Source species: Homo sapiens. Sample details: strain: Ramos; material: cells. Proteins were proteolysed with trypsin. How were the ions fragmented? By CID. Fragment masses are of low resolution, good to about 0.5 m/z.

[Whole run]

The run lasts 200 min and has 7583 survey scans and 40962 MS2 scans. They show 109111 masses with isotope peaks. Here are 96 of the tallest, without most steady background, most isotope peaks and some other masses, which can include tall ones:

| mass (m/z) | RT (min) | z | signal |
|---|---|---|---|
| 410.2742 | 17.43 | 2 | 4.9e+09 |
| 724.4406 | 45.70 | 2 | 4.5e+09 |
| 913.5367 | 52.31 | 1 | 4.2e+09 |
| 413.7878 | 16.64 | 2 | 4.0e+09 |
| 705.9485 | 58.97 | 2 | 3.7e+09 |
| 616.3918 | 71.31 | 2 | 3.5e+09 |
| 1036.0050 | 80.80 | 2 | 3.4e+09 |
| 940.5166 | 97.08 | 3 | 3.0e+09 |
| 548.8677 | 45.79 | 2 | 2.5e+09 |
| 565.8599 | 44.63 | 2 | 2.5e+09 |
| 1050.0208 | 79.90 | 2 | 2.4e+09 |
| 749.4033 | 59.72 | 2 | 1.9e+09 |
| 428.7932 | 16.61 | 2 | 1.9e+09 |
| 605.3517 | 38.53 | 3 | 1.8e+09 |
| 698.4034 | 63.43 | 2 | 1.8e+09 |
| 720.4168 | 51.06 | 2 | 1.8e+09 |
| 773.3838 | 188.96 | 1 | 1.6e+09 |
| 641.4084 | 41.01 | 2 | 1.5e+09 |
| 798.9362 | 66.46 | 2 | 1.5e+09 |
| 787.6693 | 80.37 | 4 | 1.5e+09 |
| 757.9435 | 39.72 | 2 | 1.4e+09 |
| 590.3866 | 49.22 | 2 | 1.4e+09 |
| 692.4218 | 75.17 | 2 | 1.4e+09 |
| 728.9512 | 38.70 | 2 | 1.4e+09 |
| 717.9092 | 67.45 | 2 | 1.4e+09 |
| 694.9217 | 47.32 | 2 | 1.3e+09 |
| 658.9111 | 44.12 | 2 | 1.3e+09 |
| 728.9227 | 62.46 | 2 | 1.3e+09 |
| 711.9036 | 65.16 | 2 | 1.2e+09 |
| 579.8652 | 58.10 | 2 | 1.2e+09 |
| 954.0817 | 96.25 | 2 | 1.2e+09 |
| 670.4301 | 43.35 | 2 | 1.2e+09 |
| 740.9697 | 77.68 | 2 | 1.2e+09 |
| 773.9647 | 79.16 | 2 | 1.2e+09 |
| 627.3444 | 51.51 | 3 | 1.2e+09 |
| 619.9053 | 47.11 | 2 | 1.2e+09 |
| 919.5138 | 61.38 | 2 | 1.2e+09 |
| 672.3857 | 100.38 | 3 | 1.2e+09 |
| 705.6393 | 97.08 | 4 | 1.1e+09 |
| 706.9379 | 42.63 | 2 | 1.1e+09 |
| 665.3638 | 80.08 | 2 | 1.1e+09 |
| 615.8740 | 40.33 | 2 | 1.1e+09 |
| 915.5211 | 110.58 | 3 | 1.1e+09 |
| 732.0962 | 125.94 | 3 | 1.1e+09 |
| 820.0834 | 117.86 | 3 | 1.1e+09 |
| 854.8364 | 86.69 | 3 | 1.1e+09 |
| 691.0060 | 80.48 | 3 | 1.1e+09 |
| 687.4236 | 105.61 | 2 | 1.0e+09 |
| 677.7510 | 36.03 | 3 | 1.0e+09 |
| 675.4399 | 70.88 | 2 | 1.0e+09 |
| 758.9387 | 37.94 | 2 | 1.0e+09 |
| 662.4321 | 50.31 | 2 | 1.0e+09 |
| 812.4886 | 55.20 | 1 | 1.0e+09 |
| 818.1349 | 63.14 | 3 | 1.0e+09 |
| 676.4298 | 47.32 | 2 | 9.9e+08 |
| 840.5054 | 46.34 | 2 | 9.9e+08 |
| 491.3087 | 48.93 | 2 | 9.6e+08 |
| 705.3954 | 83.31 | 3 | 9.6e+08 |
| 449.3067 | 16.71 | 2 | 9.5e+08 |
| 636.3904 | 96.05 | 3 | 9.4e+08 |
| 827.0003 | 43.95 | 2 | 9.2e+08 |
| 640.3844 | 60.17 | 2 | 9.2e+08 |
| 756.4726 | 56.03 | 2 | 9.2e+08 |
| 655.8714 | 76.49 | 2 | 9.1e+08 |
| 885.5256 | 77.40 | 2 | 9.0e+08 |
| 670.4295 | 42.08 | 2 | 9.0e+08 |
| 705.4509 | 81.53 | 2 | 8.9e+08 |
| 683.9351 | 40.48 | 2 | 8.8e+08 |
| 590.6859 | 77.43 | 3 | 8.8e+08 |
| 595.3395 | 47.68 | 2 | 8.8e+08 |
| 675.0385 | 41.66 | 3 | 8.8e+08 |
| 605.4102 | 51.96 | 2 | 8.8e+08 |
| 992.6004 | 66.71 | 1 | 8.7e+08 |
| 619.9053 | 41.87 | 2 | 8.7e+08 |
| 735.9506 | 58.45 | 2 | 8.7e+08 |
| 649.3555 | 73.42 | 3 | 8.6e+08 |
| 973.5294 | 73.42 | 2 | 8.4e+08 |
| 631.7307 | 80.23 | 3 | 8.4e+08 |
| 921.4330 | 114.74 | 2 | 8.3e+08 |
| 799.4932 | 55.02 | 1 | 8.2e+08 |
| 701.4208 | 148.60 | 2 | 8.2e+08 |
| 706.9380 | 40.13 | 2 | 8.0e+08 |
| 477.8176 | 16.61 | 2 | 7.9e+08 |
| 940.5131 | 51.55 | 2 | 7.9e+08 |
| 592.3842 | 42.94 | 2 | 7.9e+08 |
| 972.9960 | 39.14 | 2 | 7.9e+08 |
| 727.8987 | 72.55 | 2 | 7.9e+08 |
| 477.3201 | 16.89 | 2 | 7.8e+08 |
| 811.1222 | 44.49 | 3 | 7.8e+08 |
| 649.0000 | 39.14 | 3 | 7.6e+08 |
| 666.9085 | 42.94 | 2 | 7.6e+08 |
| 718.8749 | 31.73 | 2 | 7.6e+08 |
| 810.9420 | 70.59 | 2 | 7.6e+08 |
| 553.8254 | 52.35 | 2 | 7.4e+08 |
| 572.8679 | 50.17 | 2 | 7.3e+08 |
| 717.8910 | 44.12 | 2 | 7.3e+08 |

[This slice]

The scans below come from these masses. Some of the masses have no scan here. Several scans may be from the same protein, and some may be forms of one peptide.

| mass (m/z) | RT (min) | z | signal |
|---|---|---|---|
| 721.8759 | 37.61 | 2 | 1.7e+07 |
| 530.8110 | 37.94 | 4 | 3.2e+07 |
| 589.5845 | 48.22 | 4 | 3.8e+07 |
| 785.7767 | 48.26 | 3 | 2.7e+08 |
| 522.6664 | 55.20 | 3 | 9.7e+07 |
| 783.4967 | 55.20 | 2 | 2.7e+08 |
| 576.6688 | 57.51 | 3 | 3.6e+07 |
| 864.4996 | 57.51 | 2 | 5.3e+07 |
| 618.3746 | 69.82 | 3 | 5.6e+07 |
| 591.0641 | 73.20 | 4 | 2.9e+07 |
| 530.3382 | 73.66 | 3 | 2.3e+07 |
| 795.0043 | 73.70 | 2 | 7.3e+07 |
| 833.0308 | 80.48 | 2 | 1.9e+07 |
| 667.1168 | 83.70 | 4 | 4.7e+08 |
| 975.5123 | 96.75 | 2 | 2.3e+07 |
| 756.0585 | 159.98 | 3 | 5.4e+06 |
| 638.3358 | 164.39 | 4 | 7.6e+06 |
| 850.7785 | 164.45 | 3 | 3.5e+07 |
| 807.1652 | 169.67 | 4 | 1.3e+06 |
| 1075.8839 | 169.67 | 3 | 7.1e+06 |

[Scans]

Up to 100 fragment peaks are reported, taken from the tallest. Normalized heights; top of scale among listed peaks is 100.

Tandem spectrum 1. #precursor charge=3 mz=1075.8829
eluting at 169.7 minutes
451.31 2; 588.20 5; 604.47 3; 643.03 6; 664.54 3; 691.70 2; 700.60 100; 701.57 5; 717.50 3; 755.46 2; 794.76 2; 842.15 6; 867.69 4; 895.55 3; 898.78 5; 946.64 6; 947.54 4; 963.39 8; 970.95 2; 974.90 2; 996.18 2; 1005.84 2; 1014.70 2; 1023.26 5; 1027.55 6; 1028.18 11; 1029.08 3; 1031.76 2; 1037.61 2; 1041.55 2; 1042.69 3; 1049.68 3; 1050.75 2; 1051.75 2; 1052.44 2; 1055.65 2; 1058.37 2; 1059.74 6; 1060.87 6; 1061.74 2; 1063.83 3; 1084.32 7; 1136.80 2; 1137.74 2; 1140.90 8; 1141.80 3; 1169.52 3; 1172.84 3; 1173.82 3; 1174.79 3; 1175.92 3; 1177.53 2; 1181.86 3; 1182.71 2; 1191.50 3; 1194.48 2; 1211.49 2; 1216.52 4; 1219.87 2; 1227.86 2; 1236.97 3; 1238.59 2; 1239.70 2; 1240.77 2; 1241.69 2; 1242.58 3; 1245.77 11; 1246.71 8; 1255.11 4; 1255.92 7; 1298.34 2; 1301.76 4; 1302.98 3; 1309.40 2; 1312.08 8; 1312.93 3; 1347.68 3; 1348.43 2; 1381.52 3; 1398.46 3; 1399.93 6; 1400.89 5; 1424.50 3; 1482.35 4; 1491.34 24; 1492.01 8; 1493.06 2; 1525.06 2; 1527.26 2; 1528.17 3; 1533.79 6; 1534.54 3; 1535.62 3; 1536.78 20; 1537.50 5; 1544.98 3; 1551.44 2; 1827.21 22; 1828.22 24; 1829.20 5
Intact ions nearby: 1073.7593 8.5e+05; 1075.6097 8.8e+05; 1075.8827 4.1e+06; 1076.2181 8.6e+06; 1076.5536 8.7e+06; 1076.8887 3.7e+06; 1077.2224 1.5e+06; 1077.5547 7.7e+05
Fragment annotation:
  604.47 y6
  717.50 y7 +L
  946.64 y9 +TQ
  1059.74 y10 +L
  1172.84 y11 +I
  1301.76 y12 +E
  1827.21 y17
  755.46 b4
  1399.93 b9
  700.60 b9^2
  898.78 b13^2
  1084.32 b16^2 +EEI
  1140.90 b17^2 +L
  1191.50 b18^2 +T
  1312.08 b20^2 +QL
  1536.78 b11-17
  947.54 y9 iso1
  1400.89 b9 iso1
  1828.22 y17 iso1
Peptide: [+304.2071]-SFSERFPEDGPELEEILTQLATADAR
How sure: high
Source protein: Dipeptidyl peptidase 3 (DPP3, Q9NY33)

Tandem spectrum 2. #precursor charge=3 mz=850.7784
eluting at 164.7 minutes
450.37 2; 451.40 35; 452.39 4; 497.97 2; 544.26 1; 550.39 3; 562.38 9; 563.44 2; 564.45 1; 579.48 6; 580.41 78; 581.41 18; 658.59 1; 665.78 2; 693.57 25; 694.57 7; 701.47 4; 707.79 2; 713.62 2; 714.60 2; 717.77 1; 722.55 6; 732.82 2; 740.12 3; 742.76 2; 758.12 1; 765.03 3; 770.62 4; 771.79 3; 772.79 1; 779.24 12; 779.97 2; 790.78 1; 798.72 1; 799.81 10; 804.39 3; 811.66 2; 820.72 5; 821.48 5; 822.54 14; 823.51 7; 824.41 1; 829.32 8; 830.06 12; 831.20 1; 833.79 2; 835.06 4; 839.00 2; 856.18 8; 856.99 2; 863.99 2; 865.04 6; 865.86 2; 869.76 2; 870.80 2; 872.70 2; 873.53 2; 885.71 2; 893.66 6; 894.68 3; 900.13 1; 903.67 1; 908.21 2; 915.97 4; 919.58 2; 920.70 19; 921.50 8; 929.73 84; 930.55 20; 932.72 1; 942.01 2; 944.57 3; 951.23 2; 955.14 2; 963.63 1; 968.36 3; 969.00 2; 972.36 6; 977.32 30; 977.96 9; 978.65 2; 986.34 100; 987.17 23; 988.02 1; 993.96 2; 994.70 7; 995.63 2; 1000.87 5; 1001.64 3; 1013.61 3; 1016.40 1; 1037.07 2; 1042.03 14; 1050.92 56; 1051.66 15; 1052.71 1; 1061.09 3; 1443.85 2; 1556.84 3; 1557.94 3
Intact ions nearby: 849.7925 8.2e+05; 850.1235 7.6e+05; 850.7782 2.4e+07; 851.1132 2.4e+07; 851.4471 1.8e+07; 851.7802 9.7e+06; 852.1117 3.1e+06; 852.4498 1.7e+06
Fragment annotation:
  451.40 y1 +K[+304.2071]
  580.41 y2 +E
  693.57 y3 +I
  822.54 y4 +E
  893.66 y5 +A
  994.70 y6 +T
  497.97 y6^2
  1443.85 b13
  722.55 b13^2
  1556.84 b14 +L
  779.24 b14^2
  829.32 b15^2 +T
  865.04 b16^2 +A
  929.73 b17^2 +E
  986.34 b18^2 +I
  1050.92 b19^2 +E
  562.38 y2-18
  1051.66 y16-18^2
  856.18 b16-18^2
  920.70 b17-18^2
  977.32 b18-18^2
  452.39 y1 iso1
  563.44 y2-18 iso1
  581.41 y2 iso1
  694.57 y3 iso1
  823.51 y4 iso1
  894.68 y5 iso1
  995.63 y6 iso1
  1557.94 b14 iso1
Peptide: DSLDPSFTHAMQLLTAEIEK[+304.2071]
How sure: high
Source protein: KH domain-containing, RNA-binding, signal transduction-associated protein 1 (KHDRBS1, Q07666)

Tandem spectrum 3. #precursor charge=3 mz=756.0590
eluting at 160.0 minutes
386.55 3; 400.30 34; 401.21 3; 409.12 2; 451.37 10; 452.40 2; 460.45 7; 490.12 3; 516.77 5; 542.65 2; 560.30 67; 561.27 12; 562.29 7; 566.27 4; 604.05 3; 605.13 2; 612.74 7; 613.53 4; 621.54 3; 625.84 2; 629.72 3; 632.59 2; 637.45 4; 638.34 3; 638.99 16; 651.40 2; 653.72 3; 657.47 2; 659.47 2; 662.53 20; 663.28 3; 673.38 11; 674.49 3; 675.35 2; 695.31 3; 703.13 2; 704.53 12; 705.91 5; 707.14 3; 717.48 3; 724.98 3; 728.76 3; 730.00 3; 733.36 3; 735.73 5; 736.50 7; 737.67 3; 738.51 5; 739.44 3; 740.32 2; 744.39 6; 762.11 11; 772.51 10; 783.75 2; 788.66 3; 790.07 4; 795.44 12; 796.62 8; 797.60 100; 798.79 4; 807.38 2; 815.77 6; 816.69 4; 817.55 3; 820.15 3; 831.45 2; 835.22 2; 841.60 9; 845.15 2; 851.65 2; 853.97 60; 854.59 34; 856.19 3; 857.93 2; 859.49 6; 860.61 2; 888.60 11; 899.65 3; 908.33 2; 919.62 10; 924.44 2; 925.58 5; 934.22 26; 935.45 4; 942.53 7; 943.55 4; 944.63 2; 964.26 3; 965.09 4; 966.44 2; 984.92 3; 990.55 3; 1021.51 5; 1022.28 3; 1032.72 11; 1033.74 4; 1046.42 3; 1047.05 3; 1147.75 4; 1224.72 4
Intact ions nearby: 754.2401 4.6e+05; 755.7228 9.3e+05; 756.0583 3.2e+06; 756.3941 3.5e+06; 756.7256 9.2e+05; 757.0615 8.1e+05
Fragment annotation:
  400.30 y3 +PQR
  560.30 y4 +C[+57.0215]
  673.38 y5 +L
  744.39 y6 +A
  859.49 y7 +D
  990.55 y8 +M
  659.47 b4
  772.51 b5 +L
  919.62 b6 +F
  1032.72 b7 +L
  1147.75 b8 +D
  638.99 b9^2 +E
  704.53 b10^2 +M
  762.11 b11^2 +D
  797.60 b12^2 +A
  853.97 b13^2 +L
  934.22 b14^2 +C[+57.0215]
  795.44 y13-18^2
  401.21 y3 iso1
  561.27 y4 iso1
  860.61 y7 iso1
  1033.74 b7 iso1
Peptide: [+304.2071]-GPSLLFLDEMDALC[+57.0215]PQR
How sure: high
Source protein: ATPase family gene 2 protein homolog B (AFG2B, Q9BVQ7)

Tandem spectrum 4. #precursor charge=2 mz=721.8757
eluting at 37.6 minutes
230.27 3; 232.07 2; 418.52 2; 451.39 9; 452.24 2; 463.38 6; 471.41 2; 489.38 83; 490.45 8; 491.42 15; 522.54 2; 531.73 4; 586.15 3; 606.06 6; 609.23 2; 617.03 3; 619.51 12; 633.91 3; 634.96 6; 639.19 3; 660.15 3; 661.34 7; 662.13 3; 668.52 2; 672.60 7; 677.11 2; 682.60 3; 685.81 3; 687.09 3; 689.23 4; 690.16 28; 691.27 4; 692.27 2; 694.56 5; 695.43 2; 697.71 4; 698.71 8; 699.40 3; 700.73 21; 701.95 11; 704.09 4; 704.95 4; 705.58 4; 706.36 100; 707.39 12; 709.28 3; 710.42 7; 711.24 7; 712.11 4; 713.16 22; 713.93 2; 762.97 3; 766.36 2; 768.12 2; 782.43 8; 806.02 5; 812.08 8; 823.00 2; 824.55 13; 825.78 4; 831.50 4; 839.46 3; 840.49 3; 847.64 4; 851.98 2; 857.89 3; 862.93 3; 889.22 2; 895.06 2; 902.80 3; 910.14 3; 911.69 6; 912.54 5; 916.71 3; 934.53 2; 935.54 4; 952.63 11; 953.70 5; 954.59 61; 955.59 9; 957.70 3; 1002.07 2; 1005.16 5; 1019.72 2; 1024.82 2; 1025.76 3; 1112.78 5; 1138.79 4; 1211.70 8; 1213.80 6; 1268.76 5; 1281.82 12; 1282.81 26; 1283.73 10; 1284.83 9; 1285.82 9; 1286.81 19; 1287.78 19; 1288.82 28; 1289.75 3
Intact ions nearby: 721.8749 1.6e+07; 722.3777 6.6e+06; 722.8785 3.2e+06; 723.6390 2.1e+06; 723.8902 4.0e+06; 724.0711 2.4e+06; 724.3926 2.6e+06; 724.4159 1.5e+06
Fragment annotation:
  489.38 y5
  824.55 y8 +YGD
  952.63 y9 +Q
  491.42 b1 +[+304.2071]-W
  619.51 b2 +Q
  782.43 b3 +Y
  839.46 b4 +G
  954.59 b5 +D
  1112.78 b7 +SA
  1211.70 b8 +V
  1268.76 b9 +G
  471.41 y5-18
  934.53 y9-18
  935.54 y9-17
  463.38 a1
  713.16 precursor-18^2
  490.45 y5 iso1
  953.70 y9 iso1
  955.59 b5 iso1
Peptide: [+304.2071]-WQYGDSAVGR
How sure: high
Source protein: E3 ubiquitin-protein ligase XIAP (XIAP, P98170)

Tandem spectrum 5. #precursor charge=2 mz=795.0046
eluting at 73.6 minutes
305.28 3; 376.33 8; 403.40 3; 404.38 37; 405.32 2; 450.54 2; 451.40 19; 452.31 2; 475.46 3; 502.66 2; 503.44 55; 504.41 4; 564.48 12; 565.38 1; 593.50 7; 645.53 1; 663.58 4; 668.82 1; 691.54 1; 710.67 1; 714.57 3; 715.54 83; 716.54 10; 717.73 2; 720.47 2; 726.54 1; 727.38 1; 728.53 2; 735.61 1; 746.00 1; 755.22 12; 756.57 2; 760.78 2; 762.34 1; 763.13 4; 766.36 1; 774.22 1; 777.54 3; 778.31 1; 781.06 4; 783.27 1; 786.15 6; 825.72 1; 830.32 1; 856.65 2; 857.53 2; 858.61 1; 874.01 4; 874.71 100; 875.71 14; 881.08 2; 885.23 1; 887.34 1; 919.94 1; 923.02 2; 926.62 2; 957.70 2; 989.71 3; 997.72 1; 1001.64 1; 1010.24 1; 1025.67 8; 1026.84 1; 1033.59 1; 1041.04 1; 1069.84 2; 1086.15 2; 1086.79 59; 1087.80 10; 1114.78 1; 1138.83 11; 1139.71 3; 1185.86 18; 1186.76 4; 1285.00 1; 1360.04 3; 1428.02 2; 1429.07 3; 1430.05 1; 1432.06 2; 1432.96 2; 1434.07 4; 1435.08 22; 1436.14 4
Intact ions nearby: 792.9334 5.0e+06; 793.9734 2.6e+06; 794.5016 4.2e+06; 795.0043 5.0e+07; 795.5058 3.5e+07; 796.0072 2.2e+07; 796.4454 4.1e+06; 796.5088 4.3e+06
Fragment annotation:
  451.40 y1 +K[+304.2071]
  564.48 y2 +I
  663.58 y3 +V
  777.54 y4 +N
  874.71 y5 +P
  989.71 y6 +D
  1086.79 y7 +P
  1185.86 y8 +V
  593.50 y8^2
  404.38 b1 +[+304.2071]-V
  503.44 b2 +V
  715.54 b4 +PD
  1025.67 b7 +PNV
  1138.83 b8 +I
  376.33 a1
  475.46 a2
  786.15 precursor-18^2
  405.32 b1 iso1
  452.31 y1 iso1
  504.41 b2 iso1
  565.38 y2 iso1
  716.54 b4 iso1
  875.71 y5 iso1
  1026.84 b7 iso1
  1087.80 y7 iso1
  1139.71 b8 iso1
  1186.76 y8 iso1
Peptide: [+304.2071]-VVPDPNVIK[+304.2071]
How sure: high
Source protein: ATP-dependent RNA helicase DDX19A (DDX19A, Q9NUU7) (or a close relative)

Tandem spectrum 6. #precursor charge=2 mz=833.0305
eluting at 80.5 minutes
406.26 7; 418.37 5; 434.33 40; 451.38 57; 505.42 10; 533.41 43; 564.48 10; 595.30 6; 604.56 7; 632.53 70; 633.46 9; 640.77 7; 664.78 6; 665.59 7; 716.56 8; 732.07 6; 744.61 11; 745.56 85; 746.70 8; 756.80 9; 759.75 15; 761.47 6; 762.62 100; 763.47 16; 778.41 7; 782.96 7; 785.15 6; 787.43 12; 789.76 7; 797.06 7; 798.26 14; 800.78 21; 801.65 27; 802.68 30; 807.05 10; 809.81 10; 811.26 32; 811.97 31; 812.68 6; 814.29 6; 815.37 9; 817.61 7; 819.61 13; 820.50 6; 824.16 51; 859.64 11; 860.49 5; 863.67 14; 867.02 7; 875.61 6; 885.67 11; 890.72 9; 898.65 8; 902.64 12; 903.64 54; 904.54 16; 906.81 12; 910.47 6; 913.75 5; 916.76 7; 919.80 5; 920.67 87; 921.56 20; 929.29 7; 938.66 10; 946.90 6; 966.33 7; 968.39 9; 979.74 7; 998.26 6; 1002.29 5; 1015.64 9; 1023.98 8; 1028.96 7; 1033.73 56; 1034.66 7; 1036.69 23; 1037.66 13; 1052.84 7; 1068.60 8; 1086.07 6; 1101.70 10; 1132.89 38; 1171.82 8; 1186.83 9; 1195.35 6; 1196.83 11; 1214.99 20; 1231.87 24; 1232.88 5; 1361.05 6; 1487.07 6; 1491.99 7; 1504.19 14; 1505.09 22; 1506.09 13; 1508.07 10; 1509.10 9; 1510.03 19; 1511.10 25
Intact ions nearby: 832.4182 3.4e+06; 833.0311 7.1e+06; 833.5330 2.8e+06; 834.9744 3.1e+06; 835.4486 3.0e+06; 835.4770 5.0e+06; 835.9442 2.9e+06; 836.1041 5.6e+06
Fragment annotation:
  451.38 y1 +K[+304.2071]
  564.48 y2 +L
  665.59 y3 +T
  762.62 y4 +P
  863.67 y5 +T
  920.67 y6 +G
  1033.73 y7 +I
  1132.89 y8 +V
  1231.87 y9 +V
  434.33 b1 +[+304.2071]-E
  533.41 b2 +V
  632.53 b3 +V
  745.56 b4 +I
  802.68 b5 +G
  903.64 b6 +T
  1101.70 b8 +PT
  744.61 y4-18
  902.64 y6-18
  885.67 b6-18
  1196.83 b9-18
  406.26 a1
  505.42 a2
  604.56 a3
  875.61 a6
  1186.83 a9
  824.16 precursor-18^2
  633.46 b3 iso1
  746.70 b4 iso1
  763.47 y4 iso1
  904.54 b6 iso1
  921.56 y6 iso1
  1034.66 y7 iso1
  1232.88 y9 iso1
Peptide: [+304.2071]-EVVIGTPTLK[+304.2071]
How sure: high
Source protein: ATPase family gene 2 protein homolog B (AFG2B, Q9BVQ7)

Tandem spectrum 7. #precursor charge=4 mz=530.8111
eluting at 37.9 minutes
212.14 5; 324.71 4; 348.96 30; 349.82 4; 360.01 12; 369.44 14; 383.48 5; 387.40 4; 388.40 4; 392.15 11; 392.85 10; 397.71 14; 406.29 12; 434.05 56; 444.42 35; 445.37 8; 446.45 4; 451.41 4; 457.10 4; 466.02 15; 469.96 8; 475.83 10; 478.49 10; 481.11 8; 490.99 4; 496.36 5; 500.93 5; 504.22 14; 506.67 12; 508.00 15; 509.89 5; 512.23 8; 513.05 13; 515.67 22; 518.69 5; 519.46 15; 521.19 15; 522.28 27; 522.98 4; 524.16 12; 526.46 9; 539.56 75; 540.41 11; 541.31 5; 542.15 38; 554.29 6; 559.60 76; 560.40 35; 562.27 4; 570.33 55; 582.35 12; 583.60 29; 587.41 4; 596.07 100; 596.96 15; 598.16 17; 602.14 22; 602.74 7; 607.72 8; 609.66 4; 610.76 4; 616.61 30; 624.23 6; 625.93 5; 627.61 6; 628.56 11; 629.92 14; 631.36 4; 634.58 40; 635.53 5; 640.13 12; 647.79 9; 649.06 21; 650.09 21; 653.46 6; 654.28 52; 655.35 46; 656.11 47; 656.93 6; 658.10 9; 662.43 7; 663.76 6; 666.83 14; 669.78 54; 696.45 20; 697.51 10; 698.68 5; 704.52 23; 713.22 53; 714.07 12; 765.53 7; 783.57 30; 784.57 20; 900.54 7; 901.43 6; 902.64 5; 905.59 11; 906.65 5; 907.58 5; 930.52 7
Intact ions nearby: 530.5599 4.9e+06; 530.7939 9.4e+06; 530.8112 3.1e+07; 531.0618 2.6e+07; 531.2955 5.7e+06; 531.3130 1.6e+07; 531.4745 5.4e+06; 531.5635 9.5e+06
Fragment annotation:
  444.42 y4
  559.60 y5 +D
  696.45 y6 +H
  348.96 y6^2
  783.57 y7 +S
  930.52 y8 +F
  466.02 y8^2
  522.28 y9^2 +L
  369.44 b1^2 +[+304.2071]-K[+304.2071]
  434.05 b2^2 +E
  539.56 b4^2 +PN
  596.07 b5^2 +L
  669.78 b6^2 +F
  713.22 b7^2 +S
  445.37 y4 iso1
  560.40 y5 iso1
  697.51 y6 iso1
  784.57 y7 iso1
Peptide: [+304.2071]-K[+304.2071]EPNLFSHDAVVR
How sure: high
Source protein: Proto-oncogene c-Rel (REL, Q04864)

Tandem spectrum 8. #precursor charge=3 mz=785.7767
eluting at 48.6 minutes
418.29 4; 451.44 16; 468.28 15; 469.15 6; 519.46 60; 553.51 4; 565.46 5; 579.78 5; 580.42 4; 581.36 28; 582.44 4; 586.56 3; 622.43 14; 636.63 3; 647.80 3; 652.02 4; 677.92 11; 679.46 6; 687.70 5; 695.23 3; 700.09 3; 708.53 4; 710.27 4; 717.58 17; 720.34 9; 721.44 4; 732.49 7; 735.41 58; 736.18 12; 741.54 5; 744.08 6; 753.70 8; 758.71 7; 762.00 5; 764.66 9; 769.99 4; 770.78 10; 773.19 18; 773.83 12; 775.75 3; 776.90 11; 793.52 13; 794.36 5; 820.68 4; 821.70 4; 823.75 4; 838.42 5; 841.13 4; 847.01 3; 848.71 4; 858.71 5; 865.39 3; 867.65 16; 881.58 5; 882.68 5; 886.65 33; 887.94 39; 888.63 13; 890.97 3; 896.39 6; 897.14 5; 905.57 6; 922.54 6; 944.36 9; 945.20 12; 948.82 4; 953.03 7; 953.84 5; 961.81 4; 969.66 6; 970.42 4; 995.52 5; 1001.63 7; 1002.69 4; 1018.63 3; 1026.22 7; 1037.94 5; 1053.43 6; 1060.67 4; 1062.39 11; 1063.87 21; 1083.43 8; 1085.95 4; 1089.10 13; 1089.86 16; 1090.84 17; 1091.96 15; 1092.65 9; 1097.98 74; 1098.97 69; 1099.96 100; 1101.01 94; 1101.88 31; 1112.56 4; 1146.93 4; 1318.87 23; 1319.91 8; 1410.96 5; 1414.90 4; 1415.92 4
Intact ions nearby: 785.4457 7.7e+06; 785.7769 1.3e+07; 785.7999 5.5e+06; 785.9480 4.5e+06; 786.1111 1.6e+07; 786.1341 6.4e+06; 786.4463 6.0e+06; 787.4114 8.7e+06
Fragment annotation:
  451.44 y1 +K[+304.2071]
  565.46 y2 +N
  622.43 y3 +G
  886.65 y5 +TY
  1001.63 y6 +D
  717.58 y7^2 +K[+304.2071]
  887.94 y10^2 +PDE
  468.28 b1 +[+304.2071]-Y
  581.36 b2 +L
  793.52 b4 +PD
  922.54 b5 +E
  677.92 b6^2 +K[+304.2071]
  735.41 b7^2 +D
  867.65 b9^2 +TY
  773.19 y8-18^2
  776.90 b8-18^2
  553.51 a2
  469.15 b1 iso1
  582.44 b2 iso1
  794.36 b4 iso1
  1002.69 y6 iso1
Peptide: [+304.2071]-YLPDEK[+304.2071]DTYGNK[+304.2071]
How sure: high
Source protein: Proto-oncogene c-Rel (REL, Q04864)

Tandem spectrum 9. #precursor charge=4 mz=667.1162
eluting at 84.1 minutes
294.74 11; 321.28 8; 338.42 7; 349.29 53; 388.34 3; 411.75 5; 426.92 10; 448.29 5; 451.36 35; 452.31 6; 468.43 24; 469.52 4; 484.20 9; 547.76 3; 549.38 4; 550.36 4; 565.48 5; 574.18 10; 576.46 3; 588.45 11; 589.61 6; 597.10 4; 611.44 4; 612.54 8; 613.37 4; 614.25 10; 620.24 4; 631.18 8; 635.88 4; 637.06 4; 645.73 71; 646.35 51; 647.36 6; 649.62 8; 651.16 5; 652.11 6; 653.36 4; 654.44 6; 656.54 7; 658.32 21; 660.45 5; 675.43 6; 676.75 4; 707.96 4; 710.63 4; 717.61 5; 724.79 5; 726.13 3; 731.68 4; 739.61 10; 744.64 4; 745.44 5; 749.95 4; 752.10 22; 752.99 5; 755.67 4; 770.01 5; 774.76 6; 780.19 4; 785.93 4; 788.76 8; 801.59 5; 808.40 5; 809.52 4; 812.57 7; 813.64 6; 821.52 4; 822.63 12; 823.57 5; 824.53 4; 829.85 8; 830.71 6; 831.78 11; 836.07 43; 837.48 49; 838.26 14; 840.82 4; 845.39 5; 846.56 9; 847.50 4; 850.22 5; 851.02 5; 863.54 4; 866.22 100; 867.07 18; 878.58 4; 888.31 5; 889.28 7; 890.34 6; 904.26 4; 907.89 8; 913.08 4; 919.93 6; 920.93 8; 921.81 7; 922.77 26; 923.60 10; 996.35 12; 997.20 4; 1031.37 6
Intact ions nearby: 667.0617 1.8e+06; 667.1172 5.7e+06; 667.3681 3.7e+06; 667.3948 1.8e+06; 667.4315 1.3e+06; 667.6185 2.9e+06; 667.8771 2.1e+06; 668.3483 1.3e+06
Fragment annotation:
  451.36 y1 +K[+304.2071]
  588.45 y2 +H
  294.74 y2^2
  675.43 y3 +S
  822.63 y4 +F
  468.43 y5^2 +L
  426.92 b2^2 +[+304.2071]-K[+304.2071]D
  484.20 b3^2 +D
  752.10 b7^2
  866.22 b9^2 +LD
  922.77 b10^2 +L
  996.35 b11^2 +F
  452.31 y1 iso1
  823.57 y4 iso1
Peptide: [+304.2071]-K[+304.2071]DDEENYLDLFSHK[+304.2071]
How sure: high
Source protein: KH domain-containing, RNA-binding, signal transduction-associated protein 1 (KHDRBS1, Q07666)

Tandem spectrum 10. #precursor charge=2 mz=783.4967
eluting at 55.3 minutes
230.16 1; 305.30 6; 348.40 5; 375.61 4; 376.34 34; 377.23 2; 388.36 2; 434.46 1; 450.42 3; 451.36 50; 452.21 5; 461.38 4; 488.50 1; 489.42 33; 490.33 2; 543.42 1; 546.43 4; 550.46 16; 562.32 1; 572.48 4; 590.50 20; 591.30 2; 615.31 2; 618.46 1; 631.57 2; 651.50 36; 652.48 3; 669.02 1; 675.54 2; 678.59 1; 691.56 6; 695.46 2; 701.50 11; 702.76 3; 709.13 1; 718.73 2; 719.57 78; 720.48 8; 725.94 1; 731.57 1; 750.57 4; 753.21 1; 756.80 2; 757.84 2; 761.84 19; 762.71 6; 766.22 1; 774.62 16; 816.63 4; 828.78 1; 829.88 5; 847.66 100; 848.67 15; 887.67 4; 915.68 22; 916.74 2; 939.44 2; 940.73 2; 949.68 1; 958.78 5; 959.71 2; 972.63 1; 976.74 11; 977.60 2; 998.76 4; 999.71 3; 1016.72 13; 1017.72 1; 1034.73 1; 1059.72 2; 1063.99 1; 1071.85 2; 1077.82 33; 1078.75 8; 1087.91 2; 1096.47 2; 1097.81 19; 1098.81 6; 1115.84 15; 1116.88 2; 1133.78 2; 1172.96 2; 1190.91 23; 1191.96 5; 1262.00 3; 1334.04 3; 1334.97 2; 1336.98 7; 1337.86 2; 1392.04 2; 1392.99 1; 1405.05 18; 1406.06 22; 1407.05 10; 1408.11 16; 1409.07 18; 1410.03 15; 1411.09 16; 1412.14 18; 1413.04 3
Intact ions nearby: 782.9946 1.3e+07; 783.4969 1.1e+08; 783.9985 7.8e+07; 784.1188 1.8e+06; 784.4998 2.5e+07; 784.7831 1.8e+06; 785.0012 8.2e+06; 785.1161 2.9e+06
Fragment annotation:
  451.36 y1 +K[+304.2071]
  550.46 y2 +V
  651.50 y3 +T
  750.57 y4 +V
  847.66 y5 +P
  976.74 y6 +E
  1077.82 y7 +T
  1190.91 y8 +I
  376.34 b1 +[+304.2071]-A
  489.42 b2 +I
  590.50 b3 +T
  719.57 b4 +E
  816.63 b5 +P
  915.68 b6 +V
  1016.72 b7 +T
  1115.84 b8 +V
  958.78 y6-18
  572.48 b3-18
  701.50 b4-18
  998.76 b7-18
  1097.81 b8-18
  348.40 a1
  461.38 a2
  691.56 a4
  887.67 a6
  774.62 precursor-18^2
  377.23 b1 iso1
  452.21 y1 iso1
  490.33 b2 iso1
  652.48 y3 iso1
  720.48 b4 iso1
  848.67 y5 iso1
  916.74 b6 iso1
  977.60 y6 iso1
  1017.72 b7 iso1
  1078.75 y7 iso1
  1098.81 b8-18 iso1
  1116.88 b8 iso1
  1191.96 y8 iso1
Peptide: [+304.2071]-AITEPVTVK[+304.2071]
How sure: high
Source protein: Proto-oncogene c-Rel (REL, Q04864)

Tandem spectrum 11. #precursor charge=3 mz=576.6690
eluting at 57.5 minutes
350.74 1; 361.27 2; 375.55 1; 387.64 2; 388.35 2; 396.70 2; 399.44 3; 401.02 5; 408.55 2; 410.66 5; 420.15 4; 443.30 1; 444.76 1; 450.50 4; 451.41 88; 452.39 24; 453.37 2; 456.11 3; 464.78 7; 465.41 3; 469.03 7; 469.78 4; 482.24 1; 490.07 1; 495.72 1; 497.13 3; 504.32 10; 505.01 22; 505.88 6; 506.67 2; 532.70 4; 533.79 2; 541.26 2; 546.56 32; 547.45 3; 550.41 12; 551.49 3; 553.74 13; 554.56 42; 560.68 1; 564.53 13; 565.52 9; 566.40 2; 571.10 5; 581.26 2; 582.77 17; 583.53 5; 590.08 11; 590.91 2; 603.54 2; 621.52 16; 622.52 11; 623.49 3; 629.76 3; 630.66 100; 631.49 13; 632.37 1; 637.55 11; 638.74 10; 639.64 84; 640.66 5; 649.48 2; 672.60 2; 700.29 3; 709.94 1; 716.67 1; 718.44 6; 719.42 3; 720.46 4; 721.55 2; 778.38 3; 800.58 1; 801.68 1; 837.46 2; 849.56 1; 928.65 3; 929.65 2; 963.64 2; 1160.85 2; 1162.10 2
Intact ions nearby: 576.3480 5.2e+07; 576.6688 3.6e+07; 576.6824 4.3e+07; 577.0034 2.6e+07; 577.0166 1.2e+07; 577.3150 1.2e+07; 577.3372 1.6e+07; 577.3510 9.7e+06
Fragment annotation:
  451.41 y1 +K[+304.2071]
  550.41 y2 +V
  637.55 y3 +S
  718.44 b4
  928.65 b6 +PL
  546.56 b7^2 +Y
  590.08 b8^2 +S
  639.64 b9^2 +V
  630.66 b9-18^2
  452.39 y1 iso1
  551.49 y2 iso1
  719.42 b4 iso1
  929.65 b6 iso1
Peptide: [+304.2071]-DPNSPLYSVK[+304.2071]
How sure: high
Source protein: ATP-dependent RNA helicase DDX19A (DDX19A, Q9NUU7) (or a close relative)

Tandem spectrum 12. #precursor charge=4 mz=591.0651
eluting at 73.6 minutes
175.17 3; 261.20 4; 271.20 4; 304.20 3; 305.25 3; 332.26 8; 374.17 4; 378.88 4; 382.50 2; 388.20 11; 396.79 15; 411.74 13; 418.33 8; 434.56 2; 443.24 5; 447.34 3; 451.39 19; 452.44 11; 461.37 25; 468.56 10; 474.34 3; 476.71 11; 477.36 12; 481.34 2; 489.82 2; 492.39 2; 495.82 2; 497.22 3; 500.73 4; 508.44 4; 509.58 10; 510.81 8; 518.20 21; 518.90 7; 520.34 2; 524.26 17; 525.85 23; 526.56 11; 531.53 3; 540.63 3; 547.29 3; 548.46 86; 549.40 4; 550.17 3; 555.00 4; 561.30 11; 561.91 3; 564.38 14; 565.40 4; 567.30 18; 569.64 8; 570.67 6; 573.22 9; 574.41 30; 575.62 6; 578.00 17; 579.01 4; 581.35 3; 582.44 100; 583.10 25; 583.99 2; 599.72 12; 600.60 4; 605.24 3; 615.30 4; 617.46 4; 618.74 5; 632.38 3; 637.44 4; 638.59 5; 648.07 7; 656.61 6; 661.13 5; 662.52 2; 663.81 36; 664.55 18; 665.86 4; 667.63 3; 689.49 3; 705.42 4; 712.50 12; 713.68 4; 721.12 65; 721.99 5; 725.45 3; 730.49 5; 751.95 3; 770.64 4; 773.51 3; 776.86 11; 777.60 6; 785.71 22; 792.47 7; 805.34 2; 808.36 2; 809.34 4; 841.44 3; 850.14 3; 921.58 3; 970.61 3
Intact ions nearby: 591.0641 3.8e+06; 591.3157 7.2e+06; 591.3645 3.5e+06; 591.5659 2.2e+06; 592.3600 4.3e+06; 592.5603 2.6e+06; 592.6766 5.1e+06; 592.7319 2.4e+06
Fragment annotation:
  451.39 y1 +K[+304.2071]
  411.74 y4^2 +FSH
  468.56 y5^2 +L
  525.85 y6^2 +D
  582.44 y7^2 +L
  663.81 y8^2 +Y
  721.12 y9^2 +N
  785.71 y10^2 +E
  524.26 y10^3
  567.30 y11^3 +E
  548.46 b2 +K[+304.2071]D
  792.47 b4 +DE
  396.79 b4^2
  921.58 b5 +E
  461.37 b5^2
  518.20 b6^2 or y10-18^3
  549.40 b2 iso1
Peptide: K[+304.2071]DDEENYLDLFSHK[+304.2071]
How sure: fairly high
Source protein: KH domain-containing, RNA-binding, signal transduction-associated protein 1 (KHDRBS1, Q07666)

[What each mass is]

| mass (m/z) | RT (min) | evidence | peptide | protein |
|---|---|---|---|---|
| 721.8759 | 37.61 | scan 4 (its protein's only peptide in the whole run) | [+304.2071]-WQYGDSAVGR | XIAP (rests on one peptide) |
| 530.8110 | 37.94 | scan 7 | [+304.2071]-K[+304.2071]EPNLFSHDAVVR | REL |
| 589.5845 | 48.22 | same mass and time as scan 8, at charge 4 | [+304.2071]-YLPDEK[+304.2071]DTYGNK[+304.2071] | REL |
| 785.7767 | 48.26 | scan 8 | [+304.2071]-YLPDEK[+304.2071]DTYGNK[+304.2071] | REL |
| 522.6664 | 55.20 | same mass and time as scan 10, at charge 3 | [+304.2071]-AITEPVTVK[+304.2071] | REL |
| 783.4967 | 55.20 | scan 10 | [+304.2071]-AITEPVTVK[+304.2071] | REL |
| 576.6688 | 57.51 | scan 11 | [+304.2071]-DPNSPLYSVK[+304.2071] | DDX19A (or a close relative) |
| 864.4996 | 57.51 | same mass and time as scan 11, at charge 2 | [+304.2071]-DPNSPLYSVK[+304.2071] | DDX19A (or a close relative) |
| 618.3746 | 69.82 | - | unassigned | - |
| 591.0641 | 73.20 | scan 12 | K[+304.2071]DDEENYLDLFSHK[+304.2071] | KHDRBS1 |
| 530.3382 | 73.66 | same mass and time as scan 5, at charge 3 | [+304.2071]-VVPDPNVIK[+304.2071] | DDX19A (or a close relative) |
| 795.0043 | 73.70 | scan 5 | [+304.2071]-VVPDPNVIK[+304.2071] | DDX19A (or a close relative) |
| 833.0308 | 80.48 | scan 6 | [+304.2071]-EVVIGTPTLK[+304.2071] | AFG2B |
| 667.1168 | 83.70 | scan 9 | [+304.2071]-K[+304.2071]DDEENYLDLFSHK[+304.2071] | KHDRBS1 |
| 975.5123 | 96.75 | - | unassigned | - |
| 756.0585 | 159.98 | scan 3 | [+304.2071]-GPSLLFLDEMDALC[+57.0215]PQR | AFG2B |
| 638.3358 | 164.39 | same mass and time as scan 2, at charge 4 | DSLDPSFTHAMQLLTAEIEK[+304.2071] | KHDRBS1 |
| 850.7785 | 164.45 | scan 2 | DSLDPSFTHAMQLLTAEIEK[+304.2071] | KHDRBS1 |
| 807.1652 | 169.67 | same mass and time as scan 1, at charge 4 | [+304.2071]-SFSERFPEDGPELEEILTQLATADAR | DPP3 |
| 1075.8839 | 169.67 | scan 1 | [+304.2071]-SFSERFPEDGPELEEILTQLATADAR | DPP3 |

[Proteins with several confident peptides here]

- Scans 2, 9 and 12: 2 peptides of KH domain-containing, RNA-binding, signal transduction-associated protein 1 (KHDRBS1, Q07666). These scans cover residues 112-131 and 139-152 of its 443 residues.
- Scans 3 and 6: 2 peptides of ATPase family gene 2 protein homolog B (AFG2B, Q9BVQ7). These scans cover residues 296-312 and 363-372 of its 753 residues.
- Scans 5 and 11: 2 peptides of ATP-dependent RNA helicase DDX19A (DDX19A, Q9NUU7). These scans cover residues 82-91 and 287-295 of its 478 residues. Each could also come from a close relative.
- Scans 7, 8 and 10: 3 peptides of Proto-oncogene c-Rel (REL, Q04864). These scans cover residues 252-260, 279-290 and 362-374 of its 619 residues.